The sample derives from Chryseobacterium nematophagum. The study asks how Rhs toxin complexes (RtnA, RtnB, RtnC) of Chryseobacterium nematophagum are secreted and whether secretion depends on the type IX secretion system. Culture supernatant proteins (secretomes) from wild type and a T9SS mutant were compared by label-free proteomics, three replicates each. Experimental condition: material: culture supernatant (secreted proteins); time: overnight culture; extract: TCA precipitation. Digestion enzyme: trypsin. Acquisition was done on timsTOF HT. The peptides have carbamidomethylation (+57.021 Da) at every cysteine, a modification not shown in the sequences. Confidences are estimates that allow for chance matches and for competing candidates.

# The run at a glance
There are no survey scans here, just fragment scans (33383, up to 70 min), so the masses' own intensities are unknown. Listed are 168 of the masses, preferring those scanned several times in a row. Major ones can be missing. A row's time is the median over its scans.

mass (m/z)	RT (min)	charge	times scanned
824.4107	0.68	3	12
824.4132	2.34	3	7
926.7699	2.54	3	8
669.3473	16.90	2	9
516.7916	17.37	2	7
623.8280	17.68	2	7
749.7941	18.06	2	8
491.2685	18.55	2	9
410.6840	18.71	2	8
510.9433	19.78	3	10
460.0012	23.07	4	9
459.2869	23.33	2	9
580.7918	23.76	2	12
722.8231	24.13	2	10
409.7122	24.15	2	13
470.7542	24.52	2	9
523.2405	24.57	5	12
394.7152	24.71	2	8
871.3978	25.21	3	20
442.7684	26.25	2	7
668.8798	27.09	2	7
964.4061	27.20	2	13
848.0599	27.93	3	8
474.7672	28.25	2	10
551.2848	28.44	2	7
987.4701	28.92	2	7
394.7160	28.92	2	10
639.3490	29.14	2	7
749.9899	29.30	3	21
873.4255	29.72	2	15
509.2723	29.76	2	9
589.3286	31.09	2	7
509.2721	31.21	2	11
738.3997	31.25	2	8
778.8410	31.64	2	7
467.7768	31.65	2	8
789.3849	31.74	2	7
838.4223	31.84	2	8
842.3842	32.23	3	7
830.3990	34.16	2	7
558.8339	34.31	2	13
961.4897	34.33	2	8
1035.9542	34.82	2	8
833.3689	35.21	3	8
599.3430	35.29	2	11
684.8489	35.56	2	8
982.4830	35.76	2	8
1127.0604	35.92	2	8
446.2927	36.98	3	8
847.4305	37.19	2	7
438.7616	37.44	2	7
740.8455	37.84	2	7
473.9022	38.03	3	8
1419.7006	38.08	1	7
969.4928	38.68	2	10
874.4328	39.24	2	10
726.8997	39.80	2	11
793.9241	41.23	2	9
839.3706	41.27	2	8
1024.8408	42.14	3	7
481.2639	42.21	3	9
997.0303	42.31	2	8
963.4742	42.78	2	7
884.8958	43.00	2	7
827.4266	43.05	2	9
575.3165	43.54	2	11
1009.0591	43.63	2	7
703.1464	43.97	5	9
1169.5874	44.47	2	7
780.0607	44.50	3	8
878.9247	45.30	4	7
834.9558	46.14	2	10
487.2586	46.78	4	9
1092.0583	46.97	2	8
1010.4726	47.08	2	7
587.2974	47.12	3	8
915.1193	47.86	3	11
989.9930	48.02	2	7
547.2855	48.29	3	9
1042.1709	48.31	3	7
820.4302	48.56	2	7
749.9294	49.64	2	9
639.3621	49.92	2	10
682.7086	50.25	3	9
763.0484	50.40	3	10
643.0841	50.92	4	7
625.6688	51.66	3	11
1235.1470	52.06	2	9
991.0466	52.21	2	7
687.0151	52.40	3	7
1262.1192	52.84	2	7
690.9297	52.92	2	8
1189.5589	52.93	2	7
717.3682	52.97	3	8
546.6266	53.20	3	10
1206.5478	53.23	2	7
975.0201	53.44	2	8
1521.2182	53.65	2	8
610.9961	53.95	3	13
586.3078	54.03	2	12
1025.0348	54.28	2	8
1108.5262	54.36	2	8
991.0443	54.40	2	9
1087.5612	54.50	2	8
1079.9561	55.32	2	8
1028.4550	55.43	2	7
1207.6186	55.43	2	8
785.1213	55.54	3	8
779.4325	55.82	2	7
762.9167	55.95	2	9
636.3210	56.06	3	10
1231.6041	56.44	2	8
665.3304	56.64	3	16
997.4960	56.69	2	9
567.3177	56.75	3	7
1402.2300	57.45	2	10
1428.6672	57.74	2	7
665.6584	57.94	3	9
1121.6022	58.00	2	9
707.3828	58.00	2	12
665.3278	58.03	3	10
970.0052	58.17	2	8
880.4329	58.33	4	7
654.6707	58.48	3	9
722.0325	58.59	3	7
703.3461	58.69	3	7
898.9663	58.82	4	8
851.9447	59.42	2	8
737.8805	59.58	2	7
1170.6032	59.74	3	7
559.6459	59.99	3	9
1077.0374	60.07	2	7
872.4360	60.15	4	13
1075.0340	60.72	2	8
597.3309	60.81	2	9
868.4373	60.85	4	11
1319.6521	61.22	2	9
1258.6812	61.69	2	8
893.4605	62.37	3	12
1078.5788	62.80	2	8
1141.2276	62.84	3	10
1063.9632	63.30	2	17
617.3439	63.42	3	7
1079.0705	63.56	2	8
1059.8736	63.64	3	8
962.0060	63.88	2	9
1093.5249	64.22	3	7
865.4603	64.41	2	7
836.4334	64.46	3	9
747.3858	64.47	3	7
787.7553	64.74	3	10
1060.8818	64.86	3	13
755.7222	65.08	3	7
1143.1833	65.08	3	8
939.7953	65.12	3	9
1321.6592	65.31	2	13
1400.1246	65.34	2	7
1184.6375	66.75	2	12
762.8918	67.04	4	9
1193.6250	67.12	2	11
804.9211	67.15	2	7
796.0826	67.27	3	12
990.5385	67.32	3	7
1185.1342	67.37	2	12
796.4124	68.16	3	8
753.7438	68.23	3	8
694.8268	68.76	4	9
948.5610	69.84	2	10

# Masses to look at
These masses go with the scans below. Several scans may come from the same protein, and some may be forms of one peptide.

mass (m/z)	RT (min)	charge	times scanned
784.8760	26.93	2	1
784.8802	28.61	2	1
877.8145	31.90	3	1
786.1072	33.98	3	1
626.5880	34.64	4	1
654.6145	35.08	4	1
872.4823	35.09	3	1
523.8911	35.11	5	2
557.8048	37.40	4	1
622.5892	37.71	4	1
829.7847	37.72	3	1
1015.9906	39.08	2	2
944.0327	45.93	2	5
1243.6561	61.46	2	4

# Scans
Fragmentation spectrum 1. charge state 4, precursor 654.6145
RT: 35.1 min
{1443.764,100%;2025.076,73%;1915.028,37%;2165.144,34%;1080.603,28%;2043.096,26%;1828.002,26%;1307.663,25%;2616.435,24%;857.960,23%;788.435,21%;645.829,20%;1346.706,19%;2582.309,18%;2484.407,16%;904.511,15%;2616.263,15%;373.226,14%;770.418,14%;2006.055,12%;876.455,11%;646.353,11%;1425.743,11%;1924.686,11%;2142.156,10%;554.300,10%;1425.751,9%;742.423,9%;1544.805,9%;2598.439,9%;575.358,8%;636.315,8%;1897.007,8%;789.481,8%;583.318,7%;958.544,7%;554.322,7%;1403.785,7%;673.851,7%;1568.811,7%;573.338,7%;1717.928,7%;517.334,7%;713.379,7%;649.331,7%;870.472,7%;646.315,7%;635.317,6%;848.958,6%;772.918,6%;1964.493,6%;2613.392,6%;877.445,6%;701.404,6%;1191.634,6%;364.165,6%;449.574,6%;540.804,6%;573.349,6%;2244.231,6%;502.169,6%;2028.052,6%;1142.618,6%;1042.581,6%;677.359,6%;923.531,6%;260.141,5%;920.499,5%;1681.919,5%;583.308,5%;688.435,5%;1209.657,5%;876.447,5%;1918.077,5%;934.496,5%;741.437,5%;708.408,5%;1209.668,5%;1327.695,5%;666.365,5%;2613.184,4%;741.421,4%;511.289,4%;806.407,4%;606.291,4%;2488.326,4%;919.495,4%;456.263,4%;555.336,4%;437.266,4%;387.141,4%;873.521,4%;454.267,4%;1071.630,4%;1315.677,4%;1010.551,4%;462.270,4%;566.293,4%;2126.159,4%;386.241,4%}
Assignment: MKITVQSIGLTPHEPLESHIEKK
Chance of being right: 0.99
Protein: Ribosome-associated translation inhibitor RaiA (D1631_17150, A0A3M7L9B3)
Fragment annotation:
- 260.141: b(2)
- 364.165: PHE internal
- 373.226: b(3)
- 386.241: y(3)-H2O
- 449.574: y(11) 3+
- 456.263: b(4)-H2O
- 517.334: y(4)
- 540.804: y(9) 2+
- 555.336: b(5)-H2O
- 573.338: b(5)
- 673.851: y(11) 2+
- 677.359: PLESHI internal
- 701.404: b(6)
- 713.379: y(12)-H2O 2+
- 741.421: y(6)
- 770.418: b(7)-H2O
- 772.918: y(13) 2+
- 788.435: b(7)
- 848.958: y(15)-H2O 2+
- 857.960: y(15) 2+
- 870.472: y(7)
- 958.544: b(9)
- 1071.630: b(10)
- 1080.603: y(9)
- 1191.634: y(10)-H2O
- 1209.657: y(10)
- 1346.706: y(11)
- 1425.751: y(12)-H2O
- 1443.764: y(12)
- 1544.805: y(13)
- 1828.002: y(16)
- 1897.007: y(17)-H2O
- 1915.028: y(17)
- 2025.076: y(18)-H2O
- 2043.096: y(18)
- 2142.156: y(19)
- 2484.407: y(22)

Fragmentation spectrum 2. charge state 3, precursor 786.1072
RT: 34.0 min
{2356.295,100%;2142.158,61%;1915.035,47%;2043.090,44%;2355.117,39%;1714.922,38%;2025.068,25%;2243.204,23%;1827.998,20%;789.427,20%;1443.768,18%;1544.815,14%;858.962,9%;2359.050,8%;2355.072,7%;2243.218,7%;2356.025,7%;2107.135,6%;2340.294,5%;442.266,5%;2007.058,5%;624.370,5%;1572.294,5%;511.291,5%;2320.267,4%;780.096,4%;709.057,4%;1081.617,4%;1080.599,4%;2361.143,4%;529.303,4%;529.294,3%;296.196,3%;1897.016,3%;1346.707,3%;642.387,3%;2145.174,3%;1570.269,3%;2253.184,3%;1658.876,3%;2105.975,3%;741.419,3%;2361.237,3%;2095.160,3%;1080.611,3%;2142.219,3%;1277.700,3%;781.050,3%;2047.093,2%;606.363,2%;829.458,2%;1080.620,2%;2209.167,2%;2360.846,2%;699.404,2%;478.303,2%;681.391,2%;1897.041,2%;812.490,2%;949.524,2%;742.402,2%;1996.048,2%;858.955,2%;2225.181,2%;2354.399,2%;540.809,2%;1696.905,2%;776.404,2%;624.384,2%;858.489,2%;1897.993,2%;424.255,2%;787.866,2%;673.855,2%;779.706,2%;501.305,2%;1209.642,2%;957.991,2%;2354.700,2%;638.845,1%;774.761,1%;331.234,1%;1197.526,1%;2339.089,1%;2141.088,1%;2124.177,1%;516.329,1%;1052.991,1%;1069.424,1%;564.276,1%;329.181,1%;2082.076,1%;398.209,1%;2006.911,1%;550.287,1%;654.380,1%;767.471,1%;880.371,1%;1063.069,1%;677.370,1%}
Against scan 1, this peptide measures about 259.13 Da lighter. The peaks in common include that scan's y(11), y(11) 2+, y(12), y(13), y(16), y(17), y(18) and y(19). Moved by the same mass: scan 1's b(6) to 442.266 (b(4) here), b(7) to 529.294 (b(5) here), b(9) to 699.404 (b(7) here), b(10) to 812.490 (b(8) here).
Assignment: ITVQSIGLTPHEPLESHIEKK
Chance of being right: 0.99
Protein: Ribosome-associated translation inhibitor RaiA (D1631_17150, A0A3M7L9B3)
Fragment annotation:
- 296.196: b(3)-H2O
- 329.181: TVQ internal
- 424.255: b(4)-H2O
- 442.266: b(4)
- 501.305: a(5)
- 511.291: b(5)-H2O
- 529.294: b(5)
- 540.809: y(9) 2+
- 564.276: PLESH internal
- 624.370: b(6)-H2O
- 638.845: b(12) 2+
- 642.387: b(6)
- 654.380: y(5)
- 673.855: y(11) 2+
- 681.391: b(7)-H2O
- 699.404: b(7)
- 741.419: y(6)
- 780.096: precursor-H2O 3+
- 812.490: b(8)
- 829.458: y(14) 2+
- 1063.069: y(19)-NH3 2+
- 1080.599: y(9)
- 1209.642: y(10)
- 1346.707: y(11)
- 1443.768: y(12)
- 1544.815: y(13)
- 1696.905: y(15)-H2O
- 1714.922: y(15)
- 1827.998: y(16)
- 1897.016: y(17)-H2O
- 1897.993: y(17)-NH3
- 1915.035: y(17)
- 2025.068: y(18)-H2O
- 2043.090: y(18)
- 2082.076: b(19)
- 2124.177: y(19)-H2O
- 2142.158: y(19)
- 2225.181: y(20)-H2O
- 2243.204: y(20)
- 2356.295: precursor

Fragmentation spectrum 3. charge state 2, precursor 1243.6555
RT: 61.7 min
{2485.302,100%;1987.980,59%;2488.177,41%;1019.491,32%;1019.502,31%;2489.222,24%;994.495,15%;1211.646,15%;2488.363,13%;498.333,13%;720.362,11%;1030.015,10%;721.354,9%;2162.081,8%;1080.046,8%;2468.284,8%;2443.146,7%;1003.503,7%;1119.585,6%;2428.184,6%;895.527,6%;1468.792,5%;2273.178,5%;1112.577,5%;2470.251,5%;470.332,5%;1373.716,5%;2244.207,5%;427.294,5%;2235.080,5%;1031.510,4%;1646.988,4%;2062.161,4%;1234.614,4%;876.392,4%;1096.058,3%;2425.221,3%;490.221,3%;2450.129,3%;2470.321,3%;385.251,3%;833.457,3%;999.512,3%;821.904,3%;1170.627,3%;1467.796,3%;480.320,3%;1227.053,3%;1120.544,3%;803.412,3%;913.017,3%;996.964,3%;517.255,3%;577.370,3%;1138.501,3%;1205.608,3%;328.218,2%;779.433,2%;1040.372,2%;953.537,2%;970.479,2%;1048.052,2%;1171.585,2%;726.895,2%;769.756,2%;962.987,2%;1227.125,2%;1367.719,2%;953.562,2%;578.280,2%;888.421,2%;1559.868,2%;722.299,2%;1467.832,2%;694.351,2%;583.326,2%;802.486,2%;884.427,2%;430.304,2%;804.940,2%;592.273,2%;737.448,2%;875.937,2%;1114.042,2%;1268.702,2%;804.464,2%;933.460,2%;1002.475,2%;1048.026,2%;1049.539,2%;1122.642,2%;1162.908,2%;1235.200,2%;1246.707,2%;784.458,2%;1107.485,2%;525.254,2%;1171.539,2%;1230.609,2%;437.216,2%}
Assignment: unknown
A peptide near this m/z would explain some peaks: TLIVAPQTAGCVGVVPM(+15.99)QCLQVK (2+, m/z 1243.15): b(4) 427.294, b(9) 895.527, y(8) 1019.502, b(11) 1112.577, b(12) 1211.646, y(18) 1987.980

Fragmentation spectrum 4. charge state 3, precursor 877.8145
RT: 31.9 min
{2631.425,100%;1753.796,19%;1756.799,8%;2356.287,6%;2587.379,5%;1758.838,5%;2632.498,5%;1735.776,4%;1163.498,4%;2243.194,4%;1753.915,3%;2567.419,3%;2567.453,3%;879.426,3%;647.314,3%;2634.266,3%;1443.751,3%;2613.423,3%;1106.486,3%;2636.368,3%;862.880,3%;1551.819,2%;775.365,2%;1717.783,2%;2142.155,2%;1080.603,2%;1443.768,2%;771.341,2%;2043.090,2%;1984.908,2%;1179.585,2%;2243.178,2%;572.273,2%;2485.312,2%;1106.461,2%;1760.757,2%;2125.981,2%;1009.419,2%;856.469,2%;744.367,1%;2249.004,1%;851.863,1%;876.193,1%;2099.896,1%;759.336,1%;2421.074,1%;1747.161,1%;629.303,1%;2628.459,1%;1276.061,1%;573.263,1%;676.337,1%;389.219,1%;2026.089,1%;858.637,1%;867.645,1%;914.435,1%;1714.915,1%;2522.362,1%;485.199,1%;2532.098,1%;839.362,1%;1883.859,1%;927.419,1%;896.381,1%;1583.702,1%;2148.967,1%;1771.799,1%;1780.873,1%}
Relative to scan 1, this peptide measures about 15.99 Da heavier. Recurring here: scan 1's y(9), y(12), y(18) and y(19). Shifted by that mass: that scan's b(3) to 389.219.
Assignment: M(+15.99)KITVQSIGLTPHEPLESHIEKK
Chance of being right: 0.90
Protein: Ribosome-associated translation inhibitor RaiA (D1631_17150, A0A3M7L9B3)
Fragment annotation:
- 389.219: b(3)
- 1080.603: y(9)
- 1443.751: y(12)
- 1551.819: b(14)
- 1714.915: y(15)
- 2043.090: y(18)
- 2142.155: y(19)
- 2243.194: y(20)
- 2356.287: y(21)
- 2485.312: b(22)
- 2631.425: precursor

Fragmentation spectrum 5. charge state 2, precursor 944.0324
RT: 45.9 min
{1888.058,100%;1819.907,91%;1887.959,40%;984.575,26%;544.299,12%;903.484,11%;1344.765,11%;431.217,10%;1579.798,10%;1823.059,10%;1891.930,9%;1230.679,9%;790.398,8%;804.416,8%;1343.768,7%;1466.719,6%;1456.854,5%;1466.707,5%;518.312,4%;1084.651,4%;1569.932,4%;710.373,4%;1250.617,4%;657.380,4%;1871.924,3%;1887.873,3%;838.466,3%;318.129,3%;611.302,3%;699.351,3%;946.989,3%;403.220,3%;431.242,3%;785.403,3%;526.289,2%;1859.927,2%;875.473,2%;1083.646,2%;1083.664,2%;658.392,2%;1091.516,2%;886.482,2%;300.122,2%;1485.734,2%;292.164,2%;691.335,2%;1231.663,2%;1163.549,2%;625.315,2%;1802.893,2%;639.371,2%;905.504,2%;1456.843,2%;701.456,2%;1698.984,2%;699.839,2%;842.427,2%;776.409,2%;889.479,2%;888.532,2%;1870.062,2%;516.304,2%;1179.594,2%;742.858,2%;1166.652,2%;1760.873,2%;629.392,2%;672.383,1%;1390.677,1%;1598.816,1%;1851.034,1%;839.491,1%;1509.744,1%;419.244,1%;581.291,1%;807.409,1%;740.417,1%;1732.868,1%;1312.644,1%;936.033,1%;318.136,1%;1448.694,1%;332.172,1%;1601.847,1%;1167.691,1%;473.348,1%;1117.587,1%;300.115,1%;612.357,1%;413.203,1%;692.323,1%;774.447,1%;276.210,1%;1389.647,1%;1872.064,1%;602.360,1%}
Assignment: TSEIILM(+15.99)VPGEDIVVKK
Chance of being right: 0.99
Protein: Ribosome-associated translation inhibitor RaiA (D1631_17150, A0A3M7L9B3)
Fragment annotation:
- 300.122: b(3)-H2O
- 318.129: b(3)
- 403.220: a(4)
- 413.203: b(4)-H2O
- 431.217: b(4)
- 473.348: y(4)
- 516.304: a(5)
- 526.289: b(5)-H2O
- 544.299: b(5)
- 611.302: PGEDIV internal
- 629.392: a(6)
- 639.371: b(6)-H2O
- 657.380: b(6)
- 672.383: y(12) 2+
- 701.456: y(6)
- 740.417: b(7)-CH4SO
- 804.416: b(7)
- 839.491: b(8)-CH4SO
- 903.484: b(8)
- 984.575: y(9)
- 1083.646: y(10)
- 1230.679: y(11)
- 1343.768: y(12)
- 1344.765: y(12) M+1
- 1456.843: y(13)
- 1569.932: y(14)
- 1698.984: y(15)

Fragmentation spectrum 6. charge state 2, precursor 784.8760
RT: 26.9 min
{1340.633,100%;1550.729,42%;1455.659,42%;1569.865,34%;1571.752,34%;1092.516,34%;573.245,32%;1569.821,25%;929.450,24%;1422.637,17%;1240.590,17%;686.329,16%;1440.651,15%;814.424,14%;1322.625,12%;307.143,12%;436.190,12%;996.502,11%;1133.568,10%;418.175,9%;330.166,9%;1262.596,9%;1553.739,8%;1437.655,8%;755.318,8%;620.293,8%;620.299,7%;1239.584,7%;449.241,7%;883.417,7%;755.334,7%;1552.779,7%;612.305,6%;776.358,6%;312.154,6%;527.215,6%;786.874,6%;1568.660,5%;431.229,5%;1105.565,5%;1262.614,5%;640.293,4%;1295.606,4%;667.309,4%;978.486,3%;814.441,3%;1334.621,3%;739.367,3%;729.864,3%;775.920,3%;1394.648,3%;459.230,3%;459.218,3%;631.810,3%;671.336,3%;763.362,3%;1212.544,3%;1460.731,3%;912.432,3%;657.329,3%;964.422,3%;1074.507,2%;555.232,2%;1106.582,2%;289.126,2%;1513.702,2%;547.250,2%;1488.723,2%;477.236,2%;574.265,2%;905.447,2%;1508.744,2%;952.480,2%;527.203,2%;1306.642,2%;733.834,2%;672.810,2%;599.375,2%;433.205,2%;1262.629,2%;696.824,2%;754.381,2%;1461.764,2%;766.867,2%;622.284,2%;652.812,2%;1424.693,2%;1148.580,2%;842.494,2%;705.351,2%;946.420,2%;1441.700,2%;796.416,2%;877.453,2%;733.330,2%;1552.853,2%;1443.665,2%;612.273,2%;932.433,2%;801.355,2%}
Assignment: LDTFYDKIHECK
Chance of being right: 0.99
Protein: Ribosome-associated translation inhibitor RaiA (D1631_17150, A0A3M7L9B3)
Fragment annotation:
- 307.143: y(2)
- 312.154: b(3)-H2O
- 330.166: b(3)
- 418.175: y(3)-H2O
- 433.205: b(7)-H2O 2+
- 436.190: y(3)
- 449.241: a(4)
- 459.230: b(4)-H2O
- 477.236: b(4)
- 527.215: DTFY internal
- 555.232: y(4)-H2O
- 573.245: y(4)
- 612.305: a(5)
- 620.293: y(9) 2+
- 622.284: b(5)-H2O
- 631.810: b(10) 2+
- 640.293: b(5)
- 686.329: y(5)
- 755.318: b(6)
- 776.358: precursor-NH3 2+
- 796.416: y(6)-H2O
- 814.424: y(6)
- 883.417: b(7)
- 912.432: y(7)-NH3
- 929.450: y(7)
- 978.486: b(8)-H2O
- 996.502: b(8)
- 1074.507: y(8)-H2O
- 1092.516: y(8)
- 1105.565: a(9)
- 1133.568: b(9)
- 1239.584: y(9)
- 1262.614: b(10)
- 1322.625: y(10)-H2O
- 1340.633: y(10)
- 1394.648: a(11)
- 1422.637: b(11)
- 1437.655: y(11)-H2O
- 1455.659: y(11)

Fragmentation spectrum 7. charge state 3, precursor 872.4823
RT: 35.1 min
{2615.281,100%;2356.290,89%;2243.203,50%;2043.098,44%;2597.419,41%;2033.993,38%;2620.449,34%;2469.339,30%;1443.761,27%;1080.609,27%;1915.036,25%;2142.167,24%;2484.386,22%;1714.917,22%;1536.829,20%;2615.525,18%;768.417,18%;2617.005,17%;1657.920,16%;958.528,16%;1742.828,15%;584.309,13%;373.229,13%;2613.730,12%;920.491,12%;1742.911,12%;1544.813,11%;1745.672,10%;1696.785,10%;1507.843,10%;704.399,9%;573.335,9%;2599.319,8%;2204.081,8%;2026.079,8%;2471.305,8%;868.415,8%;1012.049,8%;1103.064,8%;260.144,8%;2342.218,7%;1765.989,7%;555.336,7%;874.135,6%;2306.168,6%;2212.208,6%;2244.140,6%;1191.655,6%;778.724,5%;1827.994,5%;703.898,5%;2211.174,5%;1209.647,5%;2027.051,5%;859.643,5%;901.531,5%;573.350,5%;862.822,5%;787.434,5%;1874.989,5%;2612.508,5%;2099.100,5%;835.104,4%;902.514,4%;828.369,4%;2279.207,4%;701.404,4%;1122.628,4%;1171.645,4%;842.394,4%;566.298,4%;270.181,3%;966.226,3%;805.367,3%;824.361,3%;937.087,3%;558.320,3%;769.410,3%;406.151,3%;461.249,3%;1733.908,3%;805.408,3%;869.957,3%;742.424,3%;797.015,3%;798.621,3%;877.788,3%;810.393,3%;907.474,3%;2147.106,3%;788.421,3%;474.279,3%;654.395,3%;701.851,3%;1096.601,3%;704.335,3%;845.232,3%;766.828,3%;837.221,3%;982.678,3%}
The same neutral mass as scan 1, at another charge and at about the same time. Shared peaks include that scan's y(10), y(12), y(13), y(16), y(17), y(18), y(19) and y(22).
Assignment: MKITVQSIGLTPHEPLESHIEKK
Chance of being right: 0.99
Protein: Ribosome-associated translation inhibitor RaiA (D1631_17150, A0A3M7L9B3)
Fragment annotation:
- 260.144: b(2)
- 373.229: b(3)
- 474.279: b(4)
- 555.336: b(5)-H2O
- 573.350: b(5)
- 654.395: y(5)
- 701.404: b(6)
- 703.898: b(13) 2+
- 704.399: b(13) 2+ M+1
- 768.417: b(14) 2+
- 901.531: b(8)
- 958.528: b(9)
- 1080.609: y(9)
- 1191.655: y(10)-H2O
- 1209.647: y(10)
- 1443.761: y(12)
- 1544.813: y(13)
- 1657.920: y(14)
- 1714.917: y(15)
- 1827.994: y(16)
- 1874.989: b(17)
- 1915.036: y(17)
- 2026.079: y(18)-NH3
- 2043.098: y(18)
- 2099.100: b(19)
- 2142.167: y(19)
- 2212.208: b(20)
- 2243.203: y(20)
- 2356.290: y(21)
- 2469.339: b(22)
- 2484.386: y(22)

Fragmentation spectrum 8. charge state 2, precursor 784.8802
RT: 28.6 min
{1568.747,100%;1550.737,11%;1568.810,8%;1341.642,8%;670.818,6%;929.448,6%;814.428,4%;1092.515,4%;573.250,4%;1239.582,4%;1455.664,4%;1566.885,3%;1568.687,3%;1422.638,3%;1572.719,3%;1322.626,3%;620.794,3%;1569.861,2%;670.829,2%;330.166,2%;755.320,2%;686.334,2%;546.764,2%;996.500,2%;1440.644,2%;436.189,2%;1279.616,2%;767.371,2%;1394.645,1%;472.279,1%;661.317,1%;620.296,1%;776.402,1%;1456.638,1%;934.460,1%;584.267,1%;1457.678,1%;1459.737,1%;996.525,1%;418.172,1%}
Same precursor as scan 6, but 2 min later. Shared peaks include scan 6's y(4), y(5), y(6), y(7), y(8), y(9), y(9) 2+ and y(11).
Assignment: LDTFYDKIHECK
Chance of being right: 0.99
Protein: Ribosome-associated translation inhibitor RaiA (D1631_17150, A0A3M7L9B3)
Fragment annotation:
- 330.166: b(3)
- 418.172: y(3)-H2O
- 436.189: y(3)
- 546.764: y(8) 2+
- 573.250: y(4)
- 620.296: y(9) 2+
- 670.818: y(10) 2+
- 686.334: y(5)
- 755.320: b(6)
- 814.428: y(6)
- 929.448: y(7)
- 996.500: b(8)
- 1092.515: y(8)
- 1239.582: y(9)
- 1322.626: y(10)-H2O
- 1394.645: a(11)
- 1422.638: b(11)
- 1455.664: y(11)
- 1568.747: precursor

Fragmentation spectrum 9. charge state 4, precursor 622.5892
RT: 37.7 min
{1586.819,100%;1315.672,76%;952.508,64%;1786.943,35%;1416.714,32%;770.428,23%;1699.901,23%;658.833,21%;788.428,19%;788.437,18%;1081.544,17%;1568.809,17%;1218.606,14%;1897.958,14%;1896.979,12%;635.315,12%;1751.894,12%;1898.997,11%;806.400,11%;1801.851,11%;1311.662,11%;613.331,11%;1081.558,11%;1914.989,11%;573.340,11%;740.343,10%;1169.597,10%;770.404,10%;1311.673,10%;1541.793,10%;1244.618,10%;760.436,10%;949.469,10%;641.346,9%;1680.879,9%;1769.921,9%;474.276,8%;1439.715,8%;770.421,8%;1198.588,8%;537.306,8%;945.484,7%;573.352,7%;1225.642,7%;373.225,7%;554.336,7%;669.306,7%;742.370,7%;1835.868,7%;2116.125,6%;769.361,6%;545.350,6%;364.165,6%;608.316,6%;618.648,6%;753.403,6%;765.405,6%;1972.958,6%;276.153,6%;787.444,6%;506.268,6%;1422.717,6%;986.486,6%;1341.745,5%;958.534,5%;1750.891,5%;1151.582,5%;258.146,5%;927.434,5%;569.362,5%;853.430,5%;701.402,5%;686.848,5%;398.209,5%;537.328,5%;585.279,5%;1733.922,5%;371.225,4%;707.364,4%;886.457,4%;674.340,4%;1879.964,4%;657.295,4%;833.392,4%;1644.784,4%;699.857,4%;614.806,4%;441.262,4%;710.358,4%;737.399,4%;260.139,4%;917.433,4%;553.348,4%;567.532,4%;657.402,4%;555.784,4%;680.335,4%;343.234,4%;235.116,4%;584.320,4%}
Relative to scan 7, this peptide measures about 128.10 Da lighter. Recurring here: that scan's b(2), b(3), b(4), b(5), b(6) and b(9). Moved by the same mass: that scan's y(9) to 952.508 (y(8) here), y(10) to 1081.558 (y(9) here), y(12) to 1315.672 (y(11) here), y(13) to 1416.714 (y(12) here), y(15) to 1586.819 (y(14) here).
Assignment: MKITVQSIGLTPHEPLESHIEK
Chance of being right: 0.99
Protein: Ribosome-associated translation inhibitor RaiA (D1631_17150, A0A3M7L9B3)
Fragment annotation:
- 258.146: y(2)-H2O
- 260.139: b(2)
- 276.153: y(2)
- 343.234: KIT internal
- 364.165: PHE internal
- 371.225: y(3)-H2O
- 373.225: b(3)
- 474.276: b(4)
- 545.350: a(5)
- 573.340: b(5)
- 613.331: y(5)
- 699.857: y(12)-H2O 2+
- 701.402: b(6)
- 742.370: y(6)
- 760.436: a(7)
- 765.405: y(13) 2+
- 770.421: b(7)-H2O
- 788.437: b(7)
- 949.469: y(17)-NH3 2+
- 952.508: y(8)
- 958.534: b(9)
- 1081.558: y(9)
- 1218.606: y(10)
- 1315.672: y(11)
- 1416.714: y(12)
- 1568.809: y(14)-H2O
- 1586.819: y(14)
- 1699.901: y(15)
- 1769.921: y(16)-NH3
- 1786.943: y(16)
- 1896.979: y(17)-H2O
- 1897.958: y(17)-NH3
- 1914.989: y(17)

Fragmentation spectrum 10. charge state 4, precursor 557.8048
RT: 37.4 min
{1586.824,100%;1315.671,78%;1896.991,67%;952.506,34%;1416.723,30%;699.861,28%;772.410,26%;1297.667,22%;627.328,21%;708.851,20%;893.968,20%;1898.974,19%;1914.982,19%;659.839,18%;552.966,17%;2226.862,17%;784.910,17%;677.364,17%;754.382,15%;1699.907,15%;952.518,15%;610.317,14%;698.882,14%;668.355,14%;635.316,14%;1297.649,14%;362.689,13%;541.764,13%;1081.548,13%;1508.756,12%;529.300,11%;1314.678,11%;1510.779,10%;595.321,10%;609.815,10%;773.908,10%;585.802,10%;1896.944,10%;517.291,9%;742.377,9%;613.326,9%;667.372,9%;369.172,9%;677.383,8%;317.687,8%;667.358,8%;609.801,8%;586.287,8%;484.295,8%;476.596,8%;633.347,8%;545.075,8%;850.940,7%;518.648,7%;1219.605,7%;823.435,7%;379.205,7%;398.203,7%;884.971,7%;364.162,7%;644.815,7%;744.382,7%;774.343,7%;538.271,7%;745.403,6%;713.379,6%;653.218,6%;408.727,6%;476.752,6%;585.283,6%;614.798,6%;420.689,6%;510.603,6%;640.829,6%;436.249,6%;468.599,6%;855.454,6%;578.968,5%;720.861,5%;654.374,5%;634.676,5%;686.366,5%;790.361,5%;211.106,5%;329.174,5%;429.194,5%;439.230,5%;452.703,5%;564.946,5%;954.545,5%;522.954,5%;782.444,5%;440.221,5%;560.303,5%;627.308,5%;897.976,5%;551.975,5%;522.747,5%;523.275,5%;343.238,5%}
Relative to scan 2, this peptide measures about 128.11 Da lighter. The peaks in common include that scan's b(5). Shifted by that mass, divided by the ion's charge: that scan's y(9) to 952.506 (y(8) here), y(9) 2+ to 476.752 (y(8) 2+ here), y(10) to 1081.548 (y(9) here), y(11) 2+ to 609.815 (y(10) 2+ here), y(12) to 1315.671 (y(11) here).
Assignment: ITVQSIGLTPHEPLESHIEK
Chance of being right: 0.99
Protein: Ribosome-associated translation inhibitor RaiA (D1631_17150, A0A3M7L9B3)
Fragment annotation:
- 362.689: y(6)-H2O 2+
- 364.162: PHE internal
- 439.230: y(11) 3+
- 476.752: y(8) 2+
- 510.603: y(13) 3+
- 529.300: b(5)
- 595.321: y(5)-H2O
- 609.815: y(10) 2+
- 610.317: y(10) 2+ M+1
- 613.326: y(5)
- 677.364: PLESHI internal
- 699.861: y(12)-H2O 2+
- 708.851: y(12) 2+
- 742.377: y(6)
- 784.910: y(14)-H2O 2+
- 855.454: y(7)
- 884.971: y(16)-H2O 2+
- 893.968: y(16) 2+
- 952.506: y(8)
- 1081.548: y(9)
- 1297.649: y(11)-H2O
- 1315.671: y(11)
- 1416.723: y(12)
- 1586.824: y(14)
- 1699.907: y(15)
- 1896.991: y(17)-H2O
- 1914.982: y(17)

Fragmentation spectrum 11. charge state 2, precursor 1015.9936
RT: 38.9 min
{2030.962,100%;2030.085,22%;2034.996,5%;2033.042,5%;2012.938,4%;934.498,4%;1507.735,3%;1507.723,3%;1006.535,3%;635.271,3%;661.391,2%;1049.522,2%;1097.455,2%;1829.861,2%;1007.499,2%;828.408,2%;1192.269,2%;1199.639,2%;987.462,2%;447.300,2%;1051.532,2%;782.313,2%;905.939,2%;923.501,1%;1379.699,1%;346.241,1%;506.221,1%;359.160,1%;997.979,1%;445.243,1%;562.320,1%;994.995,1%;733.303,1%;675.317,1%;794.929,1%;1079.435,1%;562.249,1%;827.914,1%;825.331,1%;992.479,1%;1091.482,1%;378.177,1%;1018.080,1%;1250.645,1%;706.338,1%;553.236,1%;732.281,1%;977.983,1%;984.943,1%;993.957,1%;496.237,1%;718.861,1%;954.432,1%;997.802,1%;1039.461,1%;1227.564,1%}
Assignment: TTSSFEESLDLCVDTAKK
Chance of being right: 0.90
Protein: Ribosome-associated translation inhibitor RaiA (D1631_17150, A0A3M7L9B3)
Fragment annotation:
- 346.241: y(3)
- 359.160: b(4)-H2O
- 447.300: y(4)
- 506.221: b(5)-H2O
- 562.320: y(5)
- 635.271: b(6)-H2O
- 661.391: y(6)
- 782.313: b(7)
- 827.914: y(14) 2+
- 905.939: y(16)-H2O 2+
- 934.498: y(8)
- 1049.522: y(9)
- 1079.435: b(10)-H2O
- 1097.455: b(10)
- 1507.735: y(13)
- 2030.962: precursor

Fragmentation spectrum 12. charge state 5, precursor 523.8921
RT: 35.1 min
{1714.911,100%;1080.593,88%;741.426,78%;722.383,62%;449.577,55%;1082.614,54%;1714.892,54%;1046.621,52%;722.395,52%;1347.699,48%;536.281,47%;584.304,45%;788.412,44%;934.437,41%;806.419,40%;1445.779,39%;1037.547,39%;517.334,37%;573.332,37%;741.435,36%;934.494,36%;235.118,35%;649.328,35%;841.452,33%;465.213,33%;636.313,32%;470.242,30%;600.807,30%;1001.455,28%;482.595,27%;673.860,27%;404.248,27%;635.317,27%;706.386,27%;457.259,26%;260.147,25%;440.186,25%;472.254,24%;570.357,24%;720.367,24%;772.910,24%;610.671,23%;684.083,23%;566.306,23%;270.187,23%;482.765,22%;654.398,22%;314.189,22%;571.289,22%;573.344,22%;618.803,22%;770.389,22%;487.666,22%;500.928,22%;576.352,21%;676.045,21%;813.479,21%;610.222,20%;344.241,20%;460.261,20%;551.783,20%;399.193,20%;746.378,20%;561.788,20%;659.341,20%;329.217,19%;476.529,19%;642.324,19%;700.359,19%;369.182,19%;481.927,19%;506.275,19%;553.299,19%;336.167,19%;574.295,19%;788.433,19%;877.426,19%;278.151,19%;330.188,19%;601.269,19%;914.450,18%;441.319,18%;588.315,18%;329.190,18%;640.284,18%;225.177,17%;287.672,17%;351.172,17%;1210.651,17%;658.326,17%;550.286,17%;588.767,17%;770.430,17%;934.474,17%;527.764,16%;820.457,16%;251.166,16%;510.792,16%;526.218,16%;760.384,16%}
Same neutral mass as scan 7, in a different charge state and at about the same time. Recurring here: scan 7's b(2), b(5), y(5), y(9) and y(15).
Assignment: MKITVQSIGLTPHEPLESHIEKK
Chance of being right: 0.99
Protein: Ribosome-associated translation inhibitor RaiA (D1631_17150, A0A3M7L9B3)
Fragment annotation:
- 260.147: b(2)
- 336.167: TPH internal
- 404.248: y(3)
- 449.577: y(11) 3+
- 465.213: TPHE internal
- 481.927: y(12) 3+
- 517.334: y(4)
- 553.299: y(14) 3+
- 573.344: b(5)
- 574.295: PHEPL internal
- 654.398: y(5)
- 673.860: y(11) 2+
- 700.359: b(19) 3+
- 722.383: y(12) 2+
- 741.426: y(6)
- 770.430: b(7)-H2O
- 772.910: y(13) 2+
- 788.433: b(7)
- 820.457: y(14)-H2O 2+
- 1080.593: y(9)
- 1714.911: y(15)

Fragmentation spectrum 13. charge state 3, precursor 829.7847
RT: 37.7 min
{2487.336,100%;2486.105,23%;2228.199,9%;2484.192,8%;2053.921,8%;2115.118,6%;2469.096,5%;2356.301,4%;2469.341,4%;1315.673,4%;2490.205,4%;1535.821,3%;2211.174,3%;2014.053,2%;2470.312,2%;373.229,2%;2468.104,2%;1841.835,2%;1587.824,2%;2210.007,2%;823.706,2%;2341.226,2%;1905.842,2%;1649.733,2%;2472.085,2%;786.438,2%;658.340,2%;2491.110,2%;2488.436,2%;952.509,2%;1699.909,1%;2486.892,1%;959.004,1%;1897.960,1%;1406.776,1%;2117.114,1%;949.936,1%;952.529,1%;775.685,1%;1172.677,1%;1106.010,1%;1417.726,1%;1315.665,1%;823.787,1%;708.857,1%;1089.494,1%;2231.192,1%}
Same neutral mass as scan 9, at another charge and at about the same time. The peaks in common include scan 9's b(3), y(8), y(11) and y(15).
Assignment: MKITVQSIGLTPHEPLESHIEK
Chance of being right: 0.90
Protein: Ribosome-associated translation inhibitor RaiA (D1631_17150, A0A3M7L9B3)
Fragment annotation:
- 373.229: b(3)
- 658.340: y(11) 2+
- 708.857: y(12) 2+
- 823.787: precursor-H2O 3+
- 952.509: y(8)
- 1172.677: b(11)
- 1315.665: y(11)
- 1406.776: b(13)
- 1535.821: b(14)
- 1699.909: y(15)
- 1897.960: y(17)-NH3
- 2014.053: y(18)
- 2115.118: y(19)
- 2211.174: y(20)-NH3
- 2228.199: y(20)
- 2341.226: b(21)
- 2356.301: y(21)
- 2487.336: precursor

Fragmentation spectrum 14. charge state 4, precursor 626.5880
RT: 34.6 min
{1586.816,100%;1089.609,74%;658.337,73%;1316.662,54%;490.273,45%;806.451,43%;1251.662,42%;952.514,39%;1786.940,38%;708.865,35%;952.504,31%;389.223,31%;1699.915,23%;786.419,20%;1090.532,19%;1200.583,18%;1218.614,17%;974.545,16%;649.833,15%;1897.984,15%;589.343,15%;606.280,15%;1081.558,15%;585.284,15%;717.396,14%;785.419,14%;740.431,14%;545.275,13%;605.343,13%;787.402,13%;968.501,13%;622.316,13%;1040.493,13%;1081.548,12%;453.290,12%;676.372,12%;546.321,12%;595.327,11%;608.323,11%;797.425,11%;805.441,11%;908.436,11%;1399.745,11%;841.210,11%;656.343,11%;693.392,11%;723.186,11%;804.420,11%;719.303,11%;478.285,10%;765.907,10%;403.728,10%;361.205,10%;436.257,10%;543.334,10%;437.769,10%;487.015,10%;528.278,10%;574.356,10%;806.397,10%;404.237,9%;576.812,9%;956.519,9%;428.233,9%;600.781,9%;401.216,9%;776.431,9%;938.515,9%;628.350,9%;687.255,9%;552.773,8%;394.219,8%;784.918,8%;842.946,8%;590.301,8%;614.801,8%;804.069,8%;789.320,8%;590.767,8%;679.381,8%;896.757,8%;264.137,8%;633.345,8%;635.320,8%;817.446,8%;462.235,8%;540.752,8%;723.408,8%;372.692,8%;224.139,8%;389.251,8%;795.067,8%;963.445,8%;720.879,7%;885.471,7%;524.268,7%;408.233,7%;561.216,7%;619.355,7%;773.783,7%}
Against scan 13, the neutral mass is about 15.99 Da heavier. The peaks in common include that scan's y(8), y(11) 2+, y(12) 2+ and y(15). Shifted by that mass: that scan's b(3) to 389.223.
Assignment: M(+15.99)KITVQSIGLTPHEPLESHIEK
Chance of being right: 0.99
Protein: Ribosome-associated translation inhibitor RaiA (D1631_17150, A0A3M7L9B3)
Fragment annotation:
- 389.223: b(3)
- 428.233: y(7) 2+
- 490.273: b(4)
- 589.343: b(5)
- 595.327: y(5)-H2O
- 649.833: y(11)-NH3 2+
- 658.337: y(11) 2+
- 708.865: y(12) 2+
- 717.396: b(6)
- 740.431: b(7)-CH4SO
- 776.431: a(7)
- 784.918: y(14)-H2O 2+
- 785.419: y(14)-H2O 2+ M+1
- 786.419: b(21) 3+
- 787.402: b(7)-NH3
- 804.420: b(7)
- 885.471: y(16)-NH3 2+
- 952.514: y(8)
- 956.519: b(9)-H2O
- 974.545: b(9)
- 1081.548: y(9)
- 1200.583: y(10)-H2O
- 1218.614: y(10)
- 1586.816: y(14)
- 1699.915: y(15)
- 1786.940: y(16)
- 1897.984: y(17)-NH3

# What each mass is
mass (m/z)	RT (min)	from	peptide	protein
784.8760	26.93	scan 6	LDTFYDKIHECK	Ribosome-associated translation inhibitor RaiA (A0A3M7L9B3)
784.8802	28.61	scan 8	LDTFYDKIHECK	Ribosome-associated translation inhibitor RaiA (A0A3M7L9B3)
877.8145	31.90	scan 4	M(+15.99)KITVQSIGLTPHEPLESHIEKK	Ribosome-associated translation inhibitor RaiA (A0A3M7L9B3)
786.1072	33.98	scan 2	ITVQSIGLTPHEPLESHIEKK	Ribosome-associated translation inhibitor RaiA (A0A3M7L9B3)
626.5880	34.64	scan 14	M(+15.99)KITVQSIGLTPHEPLESHIEK	Ribosome-associated translation inhibitor RaiA (A0A3M7L9B3)
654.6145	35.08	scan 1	MKITVQSIGLTPHEPLESHIEKK	Ribosome-associated translation inhibitor RaiA (A0A3M7L9B3)
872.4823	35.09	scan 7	MKITVQSIGLTPHEPLESHIEKK	Ribosome-associated translation inhibitor RaiA (A0A3M7L9B3)
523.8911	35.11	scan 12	MKITVQSIGLTPHEPLESHIEKK	Ribosome-associated translation inhibitor RaiA (A0A3M7L9B3)
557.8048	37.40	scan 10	ITVQSIGLTPHEPLESHIEK	Ribosome-associated translation inhibitor RaiA (A0A3M7L9B3)
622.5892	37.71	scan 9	MKITVQSIGLTPHEPLESHIEK	Ribosome-associated translation inhibitor RaiA (A0A3M7L9B3)
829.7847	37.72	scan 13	MKITVQSIGLTPHEPLESHIEK	Ribosome-associated translation inhibitor RaiA (A0A3M7L9B3)
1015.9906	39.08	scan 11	TTSSFEESLDLCVDTAKK	Ribosome-associated translation inhibitor RaiA (A0A3M7L9B3)
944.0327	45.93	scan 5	TSEIILM(+15.99)VPGEDIVVKK	Ribosome-associated translation inhibitor RaiA (A0A3M7L9B3)
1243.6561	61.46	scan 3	no label	-

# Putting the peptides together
- Scans 1, 2, 4, 5, 6, 7, 8, 9, 10, 11, 12, 13 and 14: 7 peptides of Ribosome-associated translation inhibitor RaiA (D1631_17150, A0A3M7L9B3). These scans cover residues 1-23, 27-38 and 53-87 of its 96 residues.